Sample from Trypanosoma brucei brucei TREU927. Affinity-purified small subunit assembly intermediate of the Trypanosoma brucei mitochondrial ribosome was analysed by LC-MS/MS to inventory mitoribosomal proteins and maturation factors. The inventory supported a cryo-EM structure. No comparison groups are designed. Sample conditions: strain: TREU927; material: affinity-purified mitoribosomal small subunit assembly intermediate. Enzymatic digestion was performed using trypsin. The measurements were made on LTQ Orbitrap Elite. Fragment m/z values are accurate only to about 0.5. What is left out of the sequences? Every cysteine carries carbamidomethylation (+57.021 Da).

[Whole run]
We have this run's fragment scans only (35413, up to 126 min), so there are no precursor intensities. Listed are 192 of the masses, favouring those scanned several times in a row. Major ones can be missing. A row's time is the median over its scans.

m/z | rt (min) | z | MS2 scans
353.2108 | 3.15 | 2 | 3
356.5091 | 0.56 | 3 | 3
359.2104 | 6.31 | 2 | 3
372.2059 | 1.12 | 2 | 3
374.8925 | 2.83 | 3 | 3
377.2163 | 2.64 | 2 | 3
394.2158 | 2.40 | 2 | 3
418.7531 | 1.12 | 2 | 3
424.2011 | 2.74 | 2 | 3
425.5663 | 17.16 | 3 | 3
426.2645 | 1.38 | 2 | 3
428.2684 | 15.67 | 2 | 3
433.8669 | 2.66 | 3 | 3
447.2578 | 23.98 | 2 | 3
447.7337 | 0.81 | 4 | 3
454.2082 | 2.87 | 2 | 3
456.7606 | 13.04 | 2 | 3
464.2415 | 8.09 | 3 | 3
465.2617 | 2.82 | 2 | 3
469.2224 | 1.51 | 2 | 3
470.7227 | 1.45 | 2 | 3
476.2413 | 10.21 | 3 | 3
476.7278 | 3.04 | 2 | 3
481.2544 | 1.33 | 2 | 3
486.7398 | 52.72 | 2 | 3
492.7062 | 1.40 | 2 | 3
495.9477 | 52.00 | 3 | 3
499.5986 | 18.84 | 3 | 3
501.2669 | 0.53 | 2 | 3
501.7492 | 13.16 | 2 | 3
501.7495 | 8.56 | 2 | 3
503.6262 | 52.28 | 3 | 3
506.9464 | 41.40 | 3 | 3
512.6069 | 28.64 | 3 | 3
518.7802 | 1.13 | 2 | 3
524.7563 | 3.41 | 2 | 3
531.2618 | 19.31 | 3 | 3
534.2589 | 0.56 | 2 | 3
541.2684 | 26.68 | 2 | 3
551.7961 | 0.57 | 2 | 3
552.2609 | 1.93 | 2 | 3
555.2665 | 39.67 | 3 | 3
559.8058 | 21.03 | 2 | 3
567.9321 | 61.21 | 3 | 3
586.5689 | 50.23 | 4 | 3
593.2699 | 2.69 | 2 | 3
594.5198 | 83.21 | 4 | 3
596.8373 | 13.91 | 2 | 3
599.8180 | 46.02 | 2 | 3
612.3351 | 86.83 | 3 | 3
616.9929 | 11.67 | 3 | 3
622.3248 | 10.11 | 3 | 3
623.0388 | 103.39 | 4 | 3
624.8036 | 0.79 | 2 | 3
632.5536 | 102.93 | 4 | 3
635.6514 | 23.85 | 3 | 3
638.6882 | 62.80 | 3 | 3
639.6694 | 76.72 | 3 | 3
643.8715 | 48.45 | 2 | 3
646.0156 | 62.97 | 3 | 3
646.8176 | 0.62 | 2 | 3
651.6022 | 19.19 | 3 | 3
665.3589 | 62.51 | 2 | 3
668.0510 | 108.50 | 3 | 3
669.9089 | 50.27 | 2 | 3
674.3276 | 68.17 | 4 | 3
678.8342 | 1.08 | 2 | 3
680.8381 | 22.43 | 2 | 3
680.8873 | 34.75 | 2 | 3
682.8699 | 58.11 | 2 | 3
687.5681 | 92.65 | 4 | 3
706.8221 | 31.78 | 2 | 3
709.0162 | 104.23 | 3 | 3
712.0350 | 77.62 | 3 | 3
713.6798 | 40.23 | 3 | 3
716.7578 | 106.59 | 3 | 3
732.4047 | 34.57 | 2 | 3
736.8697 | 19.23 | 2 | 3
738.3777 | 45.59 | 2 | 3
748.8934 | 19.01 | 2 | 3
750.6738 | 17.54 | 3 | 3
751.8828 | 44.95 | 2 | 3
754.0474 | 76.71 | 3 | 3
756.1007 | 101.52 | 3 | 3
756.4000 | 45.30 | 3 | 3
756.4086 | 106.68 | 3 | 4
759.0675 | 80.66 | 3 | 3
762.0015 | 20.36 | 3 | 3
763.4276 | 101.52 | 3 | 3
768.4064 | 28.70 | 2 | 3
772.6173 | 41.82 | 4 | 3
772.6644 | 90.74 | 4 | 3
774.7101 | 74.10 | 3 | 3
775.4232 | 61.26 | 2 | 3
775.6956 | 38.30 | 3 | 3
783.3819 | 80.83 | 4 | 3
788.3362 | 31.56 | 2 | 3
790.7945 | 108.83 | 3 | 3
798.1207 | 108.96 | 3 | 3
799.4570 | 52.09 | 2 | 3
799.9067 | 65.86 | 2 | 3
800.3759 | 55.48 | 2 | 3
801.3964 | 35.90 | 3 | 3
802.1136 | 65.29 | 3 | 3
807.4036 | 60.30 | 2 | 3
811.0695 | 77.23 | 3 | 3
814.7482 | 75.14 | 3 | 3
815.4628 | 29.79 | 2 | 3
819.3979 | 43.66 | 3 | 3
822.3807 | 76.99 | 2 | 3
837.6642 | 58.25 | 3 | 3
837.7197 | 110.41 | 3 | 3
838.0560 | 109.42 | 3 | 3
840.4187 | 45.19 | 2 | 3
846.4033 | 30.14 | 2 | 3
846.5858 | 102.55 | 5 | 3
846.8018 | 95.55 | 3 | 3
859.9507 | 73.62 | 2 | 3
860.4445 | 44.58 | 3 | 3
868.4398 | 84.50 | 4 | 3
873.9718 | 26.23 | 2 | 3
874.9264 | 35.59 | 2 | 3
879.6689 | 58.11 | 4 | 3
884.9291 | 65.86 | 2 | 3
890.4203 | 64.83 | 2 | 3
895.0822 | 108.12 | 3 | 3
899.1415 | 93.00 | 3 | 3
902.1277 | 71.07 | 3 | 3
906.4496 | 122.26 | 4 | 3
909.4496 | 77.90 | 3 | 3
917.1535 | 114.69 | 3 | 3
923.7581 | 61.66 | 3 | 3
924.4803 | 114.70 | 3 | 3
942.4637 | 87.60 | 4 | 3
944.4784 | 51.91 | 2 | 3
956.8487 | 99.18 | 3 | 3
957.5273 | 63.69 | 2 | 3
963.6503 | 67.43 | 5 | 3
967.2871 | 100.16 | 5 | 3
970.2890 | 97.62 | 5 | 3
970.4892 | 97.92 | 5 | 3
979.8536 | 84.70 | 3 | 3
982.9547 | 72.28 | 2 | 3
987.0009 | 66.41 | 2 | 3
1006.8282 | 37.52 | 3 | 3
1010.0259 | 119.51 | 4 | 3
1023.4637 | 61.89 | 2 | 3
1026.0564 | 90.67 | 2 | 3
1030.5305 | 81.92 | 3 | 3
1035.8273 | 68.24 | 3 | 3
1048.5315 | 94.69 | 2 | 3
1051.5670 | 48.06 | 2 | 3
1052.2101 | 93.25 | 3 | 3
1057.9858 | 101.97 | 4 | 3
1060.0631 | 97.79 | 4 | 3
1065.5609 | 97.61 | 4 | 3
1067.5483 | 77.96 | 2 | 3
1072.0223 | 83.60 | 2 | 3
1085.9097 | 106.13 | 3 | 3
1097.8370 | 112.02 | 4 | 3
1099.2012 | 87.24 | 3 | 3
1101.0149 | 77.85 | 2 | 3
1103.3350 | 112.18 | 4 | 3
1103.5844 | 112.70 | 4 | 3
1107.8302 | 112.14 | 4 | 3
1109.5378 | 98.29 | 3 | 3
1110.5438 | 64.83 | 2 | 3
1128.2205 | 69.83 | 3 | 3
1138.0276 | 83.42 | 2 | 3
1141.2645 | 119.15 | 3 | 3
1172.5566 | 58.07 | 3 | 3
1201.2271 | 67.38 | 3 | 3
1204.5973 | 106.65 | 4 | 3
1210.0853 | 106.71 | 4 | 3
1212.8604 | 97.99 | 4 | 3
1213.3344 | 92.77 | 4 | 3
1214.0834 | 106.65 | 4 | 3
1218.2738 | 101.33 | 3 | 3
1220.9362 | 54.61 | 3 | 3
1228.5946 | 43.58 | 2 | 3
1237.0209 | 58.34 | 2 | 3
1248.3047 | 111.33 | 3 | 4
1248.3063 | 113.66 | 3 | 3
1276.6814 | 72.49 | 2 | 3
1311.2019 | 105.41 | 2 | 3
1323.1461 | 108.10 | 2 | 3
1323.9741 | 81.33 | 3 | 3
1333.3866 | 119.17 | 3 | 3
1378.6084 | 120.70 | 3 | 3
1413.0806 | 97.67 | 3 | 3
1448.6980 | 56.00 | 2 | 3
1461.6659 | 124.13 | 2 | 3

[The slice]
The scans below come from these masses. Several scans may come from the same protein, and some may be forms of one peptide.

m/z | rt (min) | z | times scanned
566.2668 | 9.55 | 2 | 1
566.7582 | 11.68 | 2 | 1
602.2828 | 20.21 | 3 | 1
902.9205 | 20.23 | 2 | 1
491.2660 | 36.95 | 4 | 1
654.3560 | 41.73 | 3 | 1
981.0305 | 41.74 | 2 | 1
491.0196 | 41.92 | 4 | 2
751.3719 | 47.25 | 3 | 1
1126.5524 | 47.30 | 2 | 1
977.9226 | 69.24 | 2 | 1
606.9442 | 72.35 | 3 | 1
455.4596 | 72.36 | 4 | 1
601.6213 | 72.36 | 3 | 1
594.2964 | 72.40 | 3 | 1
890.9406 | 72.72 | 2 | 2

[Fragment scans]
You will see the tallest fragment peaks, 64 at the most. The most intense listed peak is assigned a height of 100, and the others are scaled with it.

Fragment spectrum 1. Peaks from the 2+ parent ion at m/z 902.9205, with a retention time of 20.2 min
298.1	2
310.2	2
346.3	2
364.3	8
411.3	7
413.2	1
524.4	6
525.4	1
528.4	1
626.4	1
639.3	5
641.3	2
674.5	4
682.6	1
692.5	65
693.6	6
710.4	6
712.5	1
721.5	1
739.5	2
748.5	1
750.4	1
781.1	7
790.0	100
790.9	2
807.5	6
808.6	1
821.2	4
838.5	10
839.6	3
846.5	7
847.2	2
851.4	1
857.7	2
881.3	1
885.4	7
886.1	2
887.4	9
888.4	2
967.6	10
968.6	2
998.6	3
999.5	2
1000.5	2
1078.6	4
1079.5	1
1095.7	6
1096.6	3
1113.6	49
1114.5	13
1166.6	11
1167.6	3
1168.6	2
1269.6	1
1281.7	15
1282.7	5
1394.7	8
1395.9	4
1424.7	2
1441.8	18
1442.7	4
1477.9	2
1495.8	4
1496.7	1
Identified fragments: 310.2 is y2 | 411.3 is y3 | 692.5 is y6 | 807.5 is y7 | 967.6 is y8 | 1166.6 is y10 | 1281.7 is y11 | 1441.8 is y12 | 790.0 is y13²⁺ | 846.5 is y14²⁺ | 364.3 is b3 | 639.3 is b5 | 710.4 is b6 | 838.5 is b7 | 998.6 is b8 | 1113.6 is b9 | 1394.7 is b12 | 1495.8 is b13 | 674.5 is y6-H2O | 1078.6 is y9-NH3 | 781.1 is y13-H2O²⁺ | 346.3 is b3-H2O | 693.6 is y6 iso1 | 808.6 is y7 iso1 | 839.6 is b7 iso1 | 968.6 is y8 iso1 | 999.5 is b8 iso1 | 1079.5 is y9-NH3 iso1 | 1114.5 is b9 iso1 | 1167.6 is y10 iso1 | 1282.7 is y11 iso1 | 1395.9 is b12 iso1 | 1442.7 is y12 iso1 | 1496.7 is b13 iso1
What it could be: {"ILHCDAQCDPALTYK": 0.99}

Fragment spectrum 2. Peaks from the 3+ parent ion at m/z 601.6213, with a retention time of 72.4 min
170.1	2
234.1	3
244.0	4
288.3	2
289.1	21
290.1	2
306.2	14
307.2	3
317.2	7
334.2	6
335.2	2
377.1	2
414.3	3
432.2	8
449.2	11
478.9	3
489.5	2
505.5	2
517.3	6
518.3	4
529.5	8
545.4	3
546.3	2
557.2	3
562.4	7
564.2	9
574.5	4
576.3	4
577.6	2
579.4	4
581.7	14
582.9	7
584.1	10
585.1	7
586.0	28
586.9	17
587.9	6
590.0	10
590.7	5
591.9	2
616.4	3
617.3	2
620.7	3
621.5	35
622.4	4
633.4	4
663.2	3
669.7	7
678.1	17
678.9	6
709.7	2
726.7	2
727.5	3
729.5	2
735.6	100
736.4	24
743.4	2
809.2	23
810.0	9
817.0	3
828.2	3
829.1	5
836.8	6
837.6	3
Identified fragments: no ion series assigned
What it could be: no confident match

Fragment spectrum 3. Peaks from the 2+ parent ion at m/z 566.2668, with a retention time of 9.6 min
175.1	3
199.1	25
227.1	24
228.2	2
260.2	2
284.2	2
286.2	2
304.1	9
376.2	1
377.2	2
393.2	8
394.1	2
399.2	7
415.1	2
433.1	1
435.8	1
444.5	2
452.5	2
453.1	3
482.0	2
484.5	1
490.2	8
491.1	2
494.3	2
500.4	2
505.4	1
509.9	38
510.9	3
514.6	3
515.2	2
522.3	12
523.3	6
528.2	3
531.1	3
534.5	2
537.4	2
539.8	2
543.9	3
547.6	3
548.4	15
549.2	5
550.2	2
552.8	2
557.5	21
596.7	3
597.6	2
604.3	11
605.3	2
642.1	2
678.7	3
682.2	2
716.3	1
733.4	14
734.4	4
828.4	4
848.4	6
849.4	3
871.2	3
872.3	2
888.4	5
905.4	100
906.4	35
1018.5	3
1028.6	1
Identified fragments: 175.1 is y1 | 304.1 is y2 | 490.2 is y4 | 604.3 is y5 | 733.4 is y6 | 848.4 is y7 | 905.4 is y8 | 453.1 is y8²⁺ | 1018.5 is y9 | 509.9 is y9²⁺ | 227.1 is b2 | 399.2 is b4 | 528.2 is b5 | 828.4 is b8 | 286.2 is y2-H2O | 888.4 is y8-NH3 | 199.1 is a2 | 557.5 is precursor-H2O²⁺ | 491.1 is y4 iso1 | 605.3 is y5 iso1 | 734.4 is y6 iso1 | 849.4 is y7 iso1 | 906.4 is y8 iso1
What it could be: {"LLGDENGEER": 0.99}

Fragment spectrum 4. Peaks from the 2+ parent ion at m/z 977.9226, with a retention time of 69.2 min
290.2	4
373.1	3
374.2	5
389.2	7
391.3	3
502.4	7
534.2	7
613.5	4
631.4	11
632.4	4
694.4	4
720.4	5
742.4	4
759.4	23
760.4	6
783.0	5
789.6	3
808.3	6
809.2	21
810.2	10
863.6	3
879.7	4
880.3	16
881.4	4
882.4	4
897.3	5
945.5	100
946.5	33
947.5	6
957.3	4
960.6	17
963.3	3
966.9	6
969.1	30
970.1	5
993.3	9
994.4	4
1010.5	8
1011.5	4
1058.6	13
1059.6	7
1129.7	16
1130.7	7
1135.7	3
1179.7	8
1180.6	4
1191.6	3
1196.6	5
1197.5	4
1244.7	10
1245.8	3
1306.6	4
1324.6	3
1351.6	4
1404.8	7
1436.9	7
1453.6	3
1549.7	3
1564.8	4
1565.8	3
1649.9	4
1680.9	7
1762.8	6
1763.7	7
Identified fragments: 290.2 is y2 | 389.2 is y3 | 502.4 is y4 | 631.4 is y5 | 759.4 is y6 | 945.5 is y7 | 1058.6 is y8 | 1129.7 is y9 | 1244.7 is y10 | 1404.8 is y11 | 1564.8 is y12 | 783.0 is y12²⁺ | 391.3 is b3 | 897.3 is b7 | 1010.5 is b8 | 1196.6 is b9 | 1324.6 is b10 | 1453.6 is b11 | 613.5 is y5-H2O | 742.4 is y6-NH3 | 373.1 is b3-H2O | 374.2 is b3-NH3 | 534.2 is b4-NH3 | 694.4 is b5-NH3 | 808.3 is b6-H2O | 809.2 is b6-NH3 | 880.3 is b7-NH3 | 993.3 is b8-NH3 | 1306.6 is b10-H2O | 1549.7 is b12-NH3 | 1762.8 is b14-H2O | 969.1 is precursor-H2O²⁺ | 632.4 is y5 iso1 | 760.4 is y6 iso1 | 810.2 is b6-NH3 iso1 | 881.4 is b7-NH3 iso1 | 946.5 is y7 iso1 | 994.4 is b8-NH3 iso1 | 1011.5 is b8 iso1 | 1059.6 is y8 iso1 | 1130.7 is y9 iso1 | 1197.5 is b9 iso1 | 1245.8 is y10 iso1 | 1565.8 is y12 iso1
What it could be: {"QFDCCDAIWQELVDR": 0.99}

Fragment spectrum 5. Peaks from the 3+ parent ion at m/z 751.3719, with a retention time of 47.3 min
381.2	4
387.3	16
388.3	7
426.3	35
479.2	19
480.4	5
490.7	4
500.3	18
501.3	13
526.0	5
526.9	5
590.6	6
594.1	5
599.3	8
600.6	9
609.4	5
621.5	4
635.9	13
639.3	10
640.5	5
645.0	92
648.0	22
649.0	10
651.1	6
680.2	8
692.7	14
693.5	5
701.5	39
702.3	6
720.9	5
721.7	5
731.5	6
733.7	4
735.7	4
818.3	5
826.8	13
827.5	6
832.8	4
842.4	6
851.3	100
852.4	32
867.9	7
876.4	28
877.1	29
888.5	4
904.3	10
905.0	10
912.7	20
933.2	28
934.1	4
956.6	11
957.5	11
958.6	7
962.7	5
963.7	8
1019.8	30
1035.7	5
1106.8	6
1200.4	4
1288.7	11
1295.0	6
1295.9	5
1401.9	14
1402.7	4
Identified fragments: 639.3 is y5 | 851.3 is y7 | 426.3 is y7²⁺ | 1035.7 is y9 | 1106.8 is y10 | 832.8 is y15²⁺ | 912.7 is y16²⁺ | 1019.8 is y18²⁺ | 680.2 is y18³⁺ | 609.4 is b11²⁺ | 1288.7 is b12 | 645.0 is b12²⁺ | 1401.9 is b13 | 701.5 is b13²⁺ | 600.6 is b11-H2O²⁺ | 635.9 is b12-H2O²⁺ | 692.7 is b13-H2O²⁺ | 640.5 is y5 iso1 | 852.4 is y7 iso1 | 1402.7 is b13 iso1
What it could be: {"TLLTCGYTHVAAIPDSVYDR": 0.90}

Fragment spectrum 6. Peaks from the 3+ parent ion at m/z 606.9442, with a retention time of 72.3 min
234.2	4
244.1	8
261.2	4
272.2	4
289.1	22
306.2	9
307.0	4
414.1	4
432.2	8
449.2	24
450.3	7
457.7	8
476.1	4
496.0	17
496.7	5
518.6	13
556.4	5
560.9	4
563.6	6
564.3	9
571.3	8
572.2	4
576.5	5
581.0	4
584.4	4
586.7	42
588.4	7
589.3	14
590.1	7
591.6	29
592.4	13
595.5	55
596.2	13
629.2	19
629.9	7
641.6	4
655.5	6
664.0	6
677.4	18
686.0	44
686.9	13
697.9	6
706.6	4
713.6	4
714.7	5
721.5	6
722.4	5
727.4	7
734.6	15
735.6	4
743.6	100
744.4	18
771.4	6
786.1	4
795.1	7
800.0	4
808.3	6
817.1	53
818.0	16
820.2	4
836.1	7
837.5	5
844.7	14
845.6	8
Identified fragments: no ion series assigned
What it could be: unidentified

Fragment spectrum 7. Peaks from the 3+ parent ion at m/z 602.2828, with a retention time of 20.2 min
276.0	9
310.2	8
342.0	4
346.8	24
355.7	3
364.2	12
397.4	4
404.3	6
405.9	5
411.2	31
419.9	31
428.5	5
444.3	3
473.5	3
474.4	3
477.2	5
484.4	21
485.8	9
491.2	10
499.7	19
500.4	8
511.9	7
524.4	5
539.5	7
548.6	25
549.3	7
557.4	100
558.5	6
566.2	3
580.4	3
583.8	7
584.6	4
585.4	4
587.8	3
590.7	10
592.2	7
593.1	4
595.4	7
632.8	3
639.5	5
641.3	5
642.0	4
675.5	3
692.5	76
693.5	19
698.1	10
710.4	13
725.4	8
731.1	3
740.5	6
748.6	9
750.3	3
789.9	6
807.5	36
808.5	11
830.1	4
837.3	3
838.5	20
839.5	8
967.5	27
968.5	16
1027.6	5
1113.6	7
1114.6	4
Same neutral mass as scan 1, in a different charge state and at about the same time. Recurring here: scan 1's b7, b9, y2, y3, y6, y7, y8 and y13²⁺.
Identified fragments: 310.2 is y2 | 411.2 is y3 | 595.4 is y5 | 692.5 is y6 | 807.5 is y7 | 404.3 is y7²⁺ | 967.5 is y8 | 484.4 is y8²⁺ | 583.8 is y10²⁺ | 789.9 is y13²⁺ | 364.2 is b3 | 639.5 is b5 | 710.4 is b6 | 355.7 is b6²⁺ | 838.5 is b7 | 419.9 is b7²⁺ | 499.7 is b8²⁺ | 1113.6 is b9 | 557.4 is b9²⁺ | 698.1 is b12²⁺ | 748.6 is b13²⁺ | 830.1 is b14²⁺ | 346.8 is y6²⁺ or b6-H2O²⁺ | 548.6 is y9²⁺ or b9-H2O²⁺ | 693.5 is y6 iso1 | 808.5 is y7 iso1 | 839.5 is b7 iso1 | 968.5 is y8 iso1 | 1114.6 is b9 iso1
What it could be: {"ILHCDAQCDPALTYK": 0.99}

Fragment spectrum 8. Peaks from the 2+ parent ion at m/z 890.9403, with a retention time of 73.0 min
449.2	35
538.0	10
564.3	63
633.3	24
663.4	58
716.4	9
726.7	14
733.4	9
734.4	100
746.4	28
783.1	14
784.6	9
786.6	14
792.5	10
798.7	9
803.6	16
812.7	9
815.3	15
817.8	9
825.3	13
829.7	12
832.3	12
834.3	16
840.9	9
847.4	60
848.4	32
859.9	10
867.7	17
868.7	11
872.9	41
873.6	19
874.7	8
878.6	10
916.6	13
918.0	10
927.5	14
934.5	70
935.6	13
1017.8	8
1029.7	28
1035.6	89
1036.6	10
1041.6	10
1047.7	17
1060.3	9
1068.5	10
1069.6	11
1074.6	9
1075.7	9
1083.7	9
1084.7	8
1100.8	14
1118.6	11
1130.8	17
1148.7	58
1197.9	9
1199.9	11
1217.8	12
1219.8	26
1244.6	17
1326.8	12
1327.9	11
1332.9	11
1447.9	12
Identified fragments: 564.3 is y5 | 663.4 is y6 | 734.4 is y7 | 934.5 is y9 | 1035.6 is y10 | 1148.7 is y11 | 1219.8 is y12 | 1447.9 is y14 | 633.3 is b5 | 746.4 is b6 | 1047.7 is b9 | 1118.6 is b10 | 1217.8 is b11 | 716.4 is y7-H2O | 1029.7 is b9-H2O | 449.2 is y4 or b3 | 847.4 is y8 or b7 | 916.6 is b8-H2O or y9-H2O | 935.6 is y9 iso1 | 1036.6 is y10 iso1
What it could be: {"WFDLALTSLAVDCGGR": 0.99}

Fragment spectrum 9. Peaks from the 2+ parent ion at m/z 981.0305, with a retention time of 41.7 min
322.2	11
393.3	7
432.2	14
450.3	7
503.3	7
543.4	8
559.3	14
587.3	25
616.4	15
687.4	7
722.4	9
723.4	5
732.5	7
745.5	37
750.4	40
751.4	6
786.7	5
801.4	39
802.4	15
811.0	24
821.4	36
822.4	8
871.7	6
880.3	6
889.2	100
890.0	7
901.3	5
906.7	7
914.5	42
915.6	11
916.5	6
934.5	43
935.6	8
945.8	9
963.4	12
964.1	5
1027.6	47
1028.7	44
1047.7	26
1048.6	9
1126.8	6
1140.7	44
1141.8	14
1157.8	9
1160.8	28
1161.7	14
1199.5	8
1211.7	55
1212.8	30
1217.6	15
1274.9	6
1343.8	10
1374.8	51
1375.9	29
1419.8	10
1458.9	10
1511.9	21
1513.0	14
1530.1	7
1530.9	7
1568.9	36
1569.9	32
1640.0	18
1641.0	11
Identified fragments: 432.2 is y3 | 503.3 is y4 | 616.4 is y5 | 687.4 is y6 | 801.4 is y7 | 914.5 is y8 | 1027.6 is y9 | 1140.7 is y10 | 1211.7 is y11 | 1374.8 is y12 | 1568.9 is y14 | 1640.0 is y15 | 889.2 is y16²⁺ | 945.8 is y17²⁺ | 322.2 is b3 | 393.3 is b4 | 450.3 is b5 | 587.3 is b6 | 750.4 is b7 | 821.4 is b8 | 934.5 is b9 | 1047.7 is b10 | 1160.8 is b11 | 1274.9 is b12 | 1458.9 is b14 | 1530.1 is b15 | 732.5 is b7-H2O | 559.3 is a6 | 722.4 is a7 | 1511.9 is y13 or b15-H2O | 751.4 is b7 iso1 | 802.4 is y7 iso1 | 822.4 is b8 iso1 | 915.6 is y8 iso1 | 935.6 is b9 iso1 | 1048.6 is b10 iso1 | 1141.8 is y10 iso1 | 1161.7 is b11 iso1 | 1212.8 is y11 iso1 | 1375.9 is y12 iso1 | 1530.9 is b15 iso1 | 1569.9 is y14 iso1 | 1641.0 is y15 iso1
What it could be: {"ALHAGHYALLINALACPR": 0.99}

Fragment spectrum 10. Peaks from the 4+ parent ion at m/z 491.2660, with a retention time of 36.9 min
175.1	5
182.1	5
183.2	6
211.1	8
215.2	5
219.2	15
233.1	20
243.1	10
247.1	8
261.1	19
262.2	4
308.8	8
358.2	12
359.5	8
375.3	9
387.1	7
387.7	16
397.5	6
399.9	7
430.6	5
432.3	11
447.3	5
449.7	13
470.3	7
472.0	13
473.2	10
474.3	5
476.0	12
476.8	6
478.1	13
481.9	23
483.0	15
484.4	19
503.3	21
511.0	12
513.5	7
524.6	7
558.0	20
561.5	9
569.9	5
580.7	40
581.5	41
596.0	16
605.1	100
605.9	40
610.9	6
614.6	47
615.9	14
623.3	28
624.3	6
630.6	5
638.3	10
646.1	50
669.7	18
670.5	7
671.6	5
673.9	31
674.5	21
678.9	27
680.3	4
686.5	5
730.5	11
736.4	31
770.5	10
Identified fragments: 175.1 is y1 | 503.3 is y4 | 308.8 is y5²⁺ | 580.7 is b11²⁺ | 387.7 is b11³⁺ | 638.3 is b12²⁺ | 673.9 is b13²⁺ | 730.5 is b14²⁺ | 432.3 is y3 or b5-H2O
What it could be: {"ALHAGHYALLIN(deam)ALACPR": 0.70}

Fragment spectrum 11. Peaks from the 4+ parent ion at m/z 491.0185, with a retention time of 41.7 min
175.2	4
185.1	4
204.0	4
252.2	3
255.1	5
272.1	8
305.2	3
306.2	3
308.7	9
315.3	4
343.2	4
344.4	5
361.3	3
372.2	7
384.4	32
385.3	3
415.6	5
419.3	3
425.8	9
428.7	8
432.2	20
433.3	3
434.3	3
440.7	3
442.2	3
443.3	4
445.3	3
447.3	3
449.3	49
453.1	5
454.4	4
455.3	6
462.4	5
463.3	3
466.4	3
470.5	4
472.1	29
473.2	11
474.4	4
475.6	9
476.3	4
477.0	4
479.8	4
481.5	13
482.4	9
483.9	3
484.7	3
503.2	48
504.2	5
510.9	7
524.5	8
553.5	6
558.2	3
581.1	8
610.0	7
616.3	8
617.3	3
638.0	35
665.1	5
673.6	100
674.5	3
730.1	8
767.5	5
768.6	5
Same neutral mass as scan 9, in a different charge state and at about the same time. The peaks in common include scan 9's y3, y4 and y5.
Identified fragments: 175.2 is y1 | 272.1 is y2 | 432.2 is y3 | 503.2 is y4 | 616.3 is y5 | 308.7 is y5²⁺ | 185.1 is b2 | 524.5 is b10²⁺ | 581.1 is b11²⁺ | 638.0 is b12²⁺ | 425.8 is b12³⁺ | 673.6 is b13²⁺ | 449.3 is b13³⁺ | 730.1 is b14²⁺ | 433.3 is y3 iso1 | 504.2 is y4 iso1 | 617.3 is y5 iso1
What it could be: {"ALHAGHYALLINALACPR": 0.99}

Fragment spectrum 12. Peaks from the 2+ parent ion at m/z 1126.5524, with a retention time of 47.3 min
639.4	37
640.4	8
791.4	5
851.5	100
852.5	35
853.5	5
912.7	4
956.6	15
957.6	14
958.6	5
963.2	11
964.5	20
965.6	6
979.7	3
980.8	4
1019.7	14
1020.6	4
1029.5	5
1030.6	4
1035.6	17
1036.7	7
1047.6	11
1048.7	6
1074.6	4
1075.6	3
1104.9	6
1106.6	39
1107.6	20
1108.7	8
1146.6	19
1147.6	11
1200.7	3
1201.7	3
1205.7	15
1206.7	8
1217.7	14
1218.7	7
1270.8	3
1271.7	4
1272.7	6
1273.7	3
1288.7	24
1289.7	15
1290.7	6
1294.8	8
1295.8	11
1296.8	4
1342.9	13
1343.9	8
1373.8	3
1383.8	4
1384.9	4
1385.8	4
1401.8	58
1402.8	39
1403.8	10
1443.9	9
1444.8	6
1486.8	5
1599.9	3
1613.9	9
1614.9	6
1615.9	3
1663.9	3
The same neutral mass as scan 5, in a different charge state and at about the same time. The peaks in common include that scan's b12, b13, y5, y7, y9, y10, y16²⁺ and y18²⁺.
Identified fragments: 639.4 is y5 | 851.5 is y7 | 964.5 is y8 | 1035.6 is y9 | 1106.6 is y10 | 1205.7 is y11 | 1342.9 is y12 | 1443.9 is y13 | 1663.9 is y15 | 912.7 is y16²⁺ | 963.2 is y17²⁺ | 1019.7 is y18²⁺ | 1047.6 is b9 | 1146.6 is b10 | 1217.7 is b11 | 1288.7 is b12 | 1401.8 is b13 | 1613.9 is b15 | 791.4 is b7-H2O | 1029.5 is b9-H2O | 1270.8 is b12-H2O | 1383.8 is b13-H2O | 1373.8 is a13 | 640.4 is y5 iso1 | 852.5 is y7 iso1 | 965.6 is y8 iso1 | 1030.6 is b9-H2O iso1 | 1036.7 is y9 iso1 | 1048.7 is b9 iso1 | 1107.6 is y10 iso1 | 1147.6 is b10 iso1 | 1206.7 is y11 iso1 | 1218.7 is b11 iso1 | 1289.7 is b12 iso1 | 1343.9 is y12 iso1 | 1402.8 is b13 iso1 | 1444.8 is y13 iso1 | 1614.9 is b15 iso1
What it could be: {"TLLTCGYTHVAAIPDSVYDR": 0.99}

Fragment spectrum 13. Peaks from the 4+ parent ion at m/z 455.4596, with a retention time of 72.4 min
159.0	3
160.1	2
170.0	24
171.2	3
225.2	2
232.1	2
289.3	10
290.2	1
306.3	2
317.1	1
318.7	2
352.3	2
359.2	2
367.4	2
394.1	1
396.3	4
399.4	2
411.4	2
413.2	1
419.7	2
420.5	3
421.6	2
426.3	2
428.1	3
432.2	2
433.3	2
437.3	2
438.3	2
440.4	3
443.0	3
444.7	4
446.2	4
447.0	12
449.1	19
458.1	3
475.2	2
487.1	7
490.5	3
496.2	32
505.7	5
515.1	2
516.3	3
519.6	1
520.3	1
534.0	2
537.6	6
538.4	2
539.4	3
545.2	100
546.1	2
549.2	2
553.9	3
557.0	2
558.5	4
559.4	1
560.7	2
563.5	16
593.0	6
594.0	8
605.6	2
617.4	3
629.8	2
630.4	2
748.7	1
Identified fragments: 232.1 is y2 | 289.3 is y3 | 449.1 is y4 or b3
What it could be: {"WFDLALTSLAVDCGGR plus a calcium ion in place of two protons (+37.947 Da), site not determined": 0.40}

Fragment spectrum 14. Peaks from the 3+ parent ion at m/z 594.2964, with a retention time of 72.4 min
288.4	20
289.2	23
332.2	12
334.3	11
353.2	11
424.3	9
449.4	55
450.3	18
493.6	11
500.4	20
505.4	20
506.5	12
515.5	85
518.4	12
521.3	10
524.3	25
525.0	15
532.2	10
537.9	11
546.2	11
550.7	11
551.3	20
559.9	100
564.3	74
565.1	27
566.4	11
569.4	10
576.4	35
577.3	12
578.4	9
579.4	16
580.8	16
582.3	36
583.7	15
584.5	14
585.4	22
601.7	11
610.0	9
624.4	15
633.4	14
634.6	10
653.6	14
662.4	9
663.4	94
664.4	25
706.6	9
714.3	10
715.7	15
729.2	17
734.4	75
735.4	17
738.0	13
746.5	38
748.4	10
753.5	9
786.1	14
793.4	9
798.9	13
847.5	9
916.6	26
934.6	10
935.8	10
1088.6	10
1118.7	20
The same neutral mass as scan 8, at another charge. Recurring here: that scan's b5, b6, b10, y5, y6 and y7.
Identified fragments: 289.2 is y3 | 449.4 is y4 | 564.3 is y5 | 663.4 is y6 | 734.4 is y7 | 518.4 is y10²⁺ | 334.3 is b2 | 633.4 is b5 | 746.5 is b6 | 524.3 is b9²⁺ | 1118.7 is b10 | 559.9 is b10²⁺ | 515.5 is b9-H2O²⁺ | 847.5 is y8 or b7 | 916.6 is b8-H2O or y9-H2O | 934.6 is y9 or b8 | 450.3 is y4 iso1 | 664.4 is y6 iso1 | 735.4 is y7 iso1
What it could be: {"WFDLALTSLAVDCGGR": 0.99}

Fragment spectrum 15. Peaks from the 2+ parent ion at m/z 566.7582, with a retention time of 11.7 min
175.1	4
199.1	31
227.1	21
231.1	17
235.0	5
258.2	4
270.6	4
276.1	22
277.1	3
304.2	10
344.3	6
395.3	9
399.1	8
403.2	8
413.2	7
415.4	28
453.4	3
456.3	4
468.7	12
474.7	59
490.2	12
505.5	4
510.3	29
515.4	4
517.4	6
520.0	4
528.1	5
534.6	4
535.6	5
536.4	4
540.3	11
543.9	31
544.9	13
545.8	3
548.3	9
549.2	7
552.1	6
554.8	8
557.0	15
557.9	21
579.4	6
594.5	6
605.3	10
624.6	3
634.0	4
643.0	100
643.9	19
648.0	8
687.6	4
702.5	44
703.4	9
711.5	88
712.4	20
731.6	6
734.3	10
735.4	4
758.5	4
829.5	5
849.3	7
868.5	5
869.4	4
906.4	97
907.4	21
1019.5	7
Against scan 3, the neutral mass is about 0.98 Da heavier. The peaks in common include that scan's b2, b4, b5, y1, y2 and y4.
Identified fragments: 175.1 is y1 | 304.2 is y2 | 490.2 is y4 | 605.3 is y5 | 734.3 is y6 | 849.3 is y7 | 906.4 is y8 | 1019.5 is y9 | 227.1 is b2 | 399.1 is b4 | 528.1 is b5 | 829.5 is b8 | 199.1 is a2 | 510.3 is b5-H2O or y9²⁺ | 557.9 is precursor-H2O²⁺ | 735.4 is y6 iso1 | 907.4 is y8 iso1
What it could be: {"LLGDEN(deam)GEER": 0.99}

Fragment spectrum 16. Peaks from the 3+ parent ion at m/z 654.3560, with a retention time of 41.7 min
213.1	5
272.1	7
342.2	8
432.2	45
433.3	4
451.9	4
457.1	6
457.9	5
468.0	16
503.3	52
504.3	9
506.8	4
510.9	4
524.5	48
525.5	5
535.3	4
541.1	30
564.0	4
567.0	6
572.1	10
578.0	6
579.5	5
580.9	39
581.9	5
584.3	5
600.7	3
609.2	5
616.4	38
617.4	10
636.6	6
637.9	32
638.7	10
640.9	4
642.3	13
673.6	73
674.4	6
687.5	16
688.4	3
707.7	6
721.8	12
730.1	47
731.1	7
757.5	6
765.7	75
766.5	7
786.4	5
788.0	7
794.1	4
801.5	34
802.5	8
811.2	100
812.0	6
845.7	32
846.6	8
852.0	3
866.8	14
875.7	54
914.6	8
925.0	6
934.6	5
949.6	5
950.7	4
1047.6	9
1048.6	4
The same neutral mass as scan 9, at another charge and at about the same time. Recurring here: scan 9's b9, b10, y3, y4, y5, y6, y7 and y8.
Identified fragments: 272.1 is y2 | 432.2 is y3 | 503.3 is y4 | 616.4 is y5 | 687.5 is y6 | 801.5 is y7 | 914.6 is y8 | 934.6 is b9 | 468.0 is b9²⁺ | 1047.6 is b10 | 524.5 is b10²⁺ | 580.9 is b11²⁺ | 637.9 is b12²⁺ | 673.6 is b13²⁺ | 730.1 is b14²⁺ | 765.7 is b15²⁺ | 845.7 is b16²⁺ | 572.1 is b11-H2O²⁺ | 433.3 is y3 iso1 | 504.3 is y4 iso1 | 617.4 is y5 iso1 | 688.4 is y6 iso1 | 802.5 is y7 iso1 | 1048.6 is b10 iso1
What it could be: {"ALHAGHYALLINALACPR": 0.90}

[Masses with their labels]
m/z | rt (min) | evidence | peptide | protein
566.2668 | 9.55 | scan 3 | LLGDENGEER | Tb03.5L5.360
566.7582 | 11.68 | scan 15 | LLGDEN(deam)GEER | Tb03.5L5.360
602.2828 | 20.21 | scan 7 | ILHCDAQCDPALTYK | Tb03.5L5.360
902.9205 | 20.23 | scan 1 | ILHCDAQCDPALTYK | Tb03.5L5.360
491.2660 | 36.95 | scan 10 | ALHAGHYALLIN(deam)ALACPR (uncertain) | Tb03.5L5.360, if the peptide is right
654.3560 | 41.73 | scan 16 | ALHAGHYALLINALACPR | Tb03.5L5.360
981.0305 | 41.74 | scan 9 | ALHAGHYALLINALACPR | Tb03.5L5.360
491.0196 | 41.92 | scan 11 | ALHAGHYALLINALACPR | Tb03.5L5.360
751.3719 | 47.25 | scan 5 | TLLTCGYTHVAAIPDSVYDR | Tb03.5L5.360
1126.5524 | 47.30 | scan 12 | TLLTCGYTHVAAIPDSVYDR | Tb03.5L5.360
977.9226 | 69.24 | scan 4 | QFDCCDAIWQELVDR | Tb03.5L5.360
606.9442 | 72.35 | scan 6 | not assigned | -
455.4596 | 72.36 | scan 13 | WFDLALTSLAVDCGGR with a calcium ion in place of two protons (+37.947 Da) (unlocalised) (only a guess) | Tb03.5L5.360, if the peptide is right
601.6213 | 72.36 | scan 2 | not assigned | -
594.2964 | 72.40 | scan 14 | WFDLALTSLAVDCGGR | Tb03.5L5.360
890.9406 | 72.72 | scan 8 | WFDLALTSLAVDCGGR | Tb03.5L5.360

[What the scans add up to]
- Scans 1, 3, 4, 5, 7, 8, 9, 11, 12, 14, 15 and 16: 6 peptides of Pentacotripeptide-repeat region of PRORP domain-containing protein (Tb03.5L5.360, Q580V1). These scans cover residues 118-135, 140-164, 171-186, 213-232 and 293-307 of its 581 residues. Scans 10 and 13 may belong here too.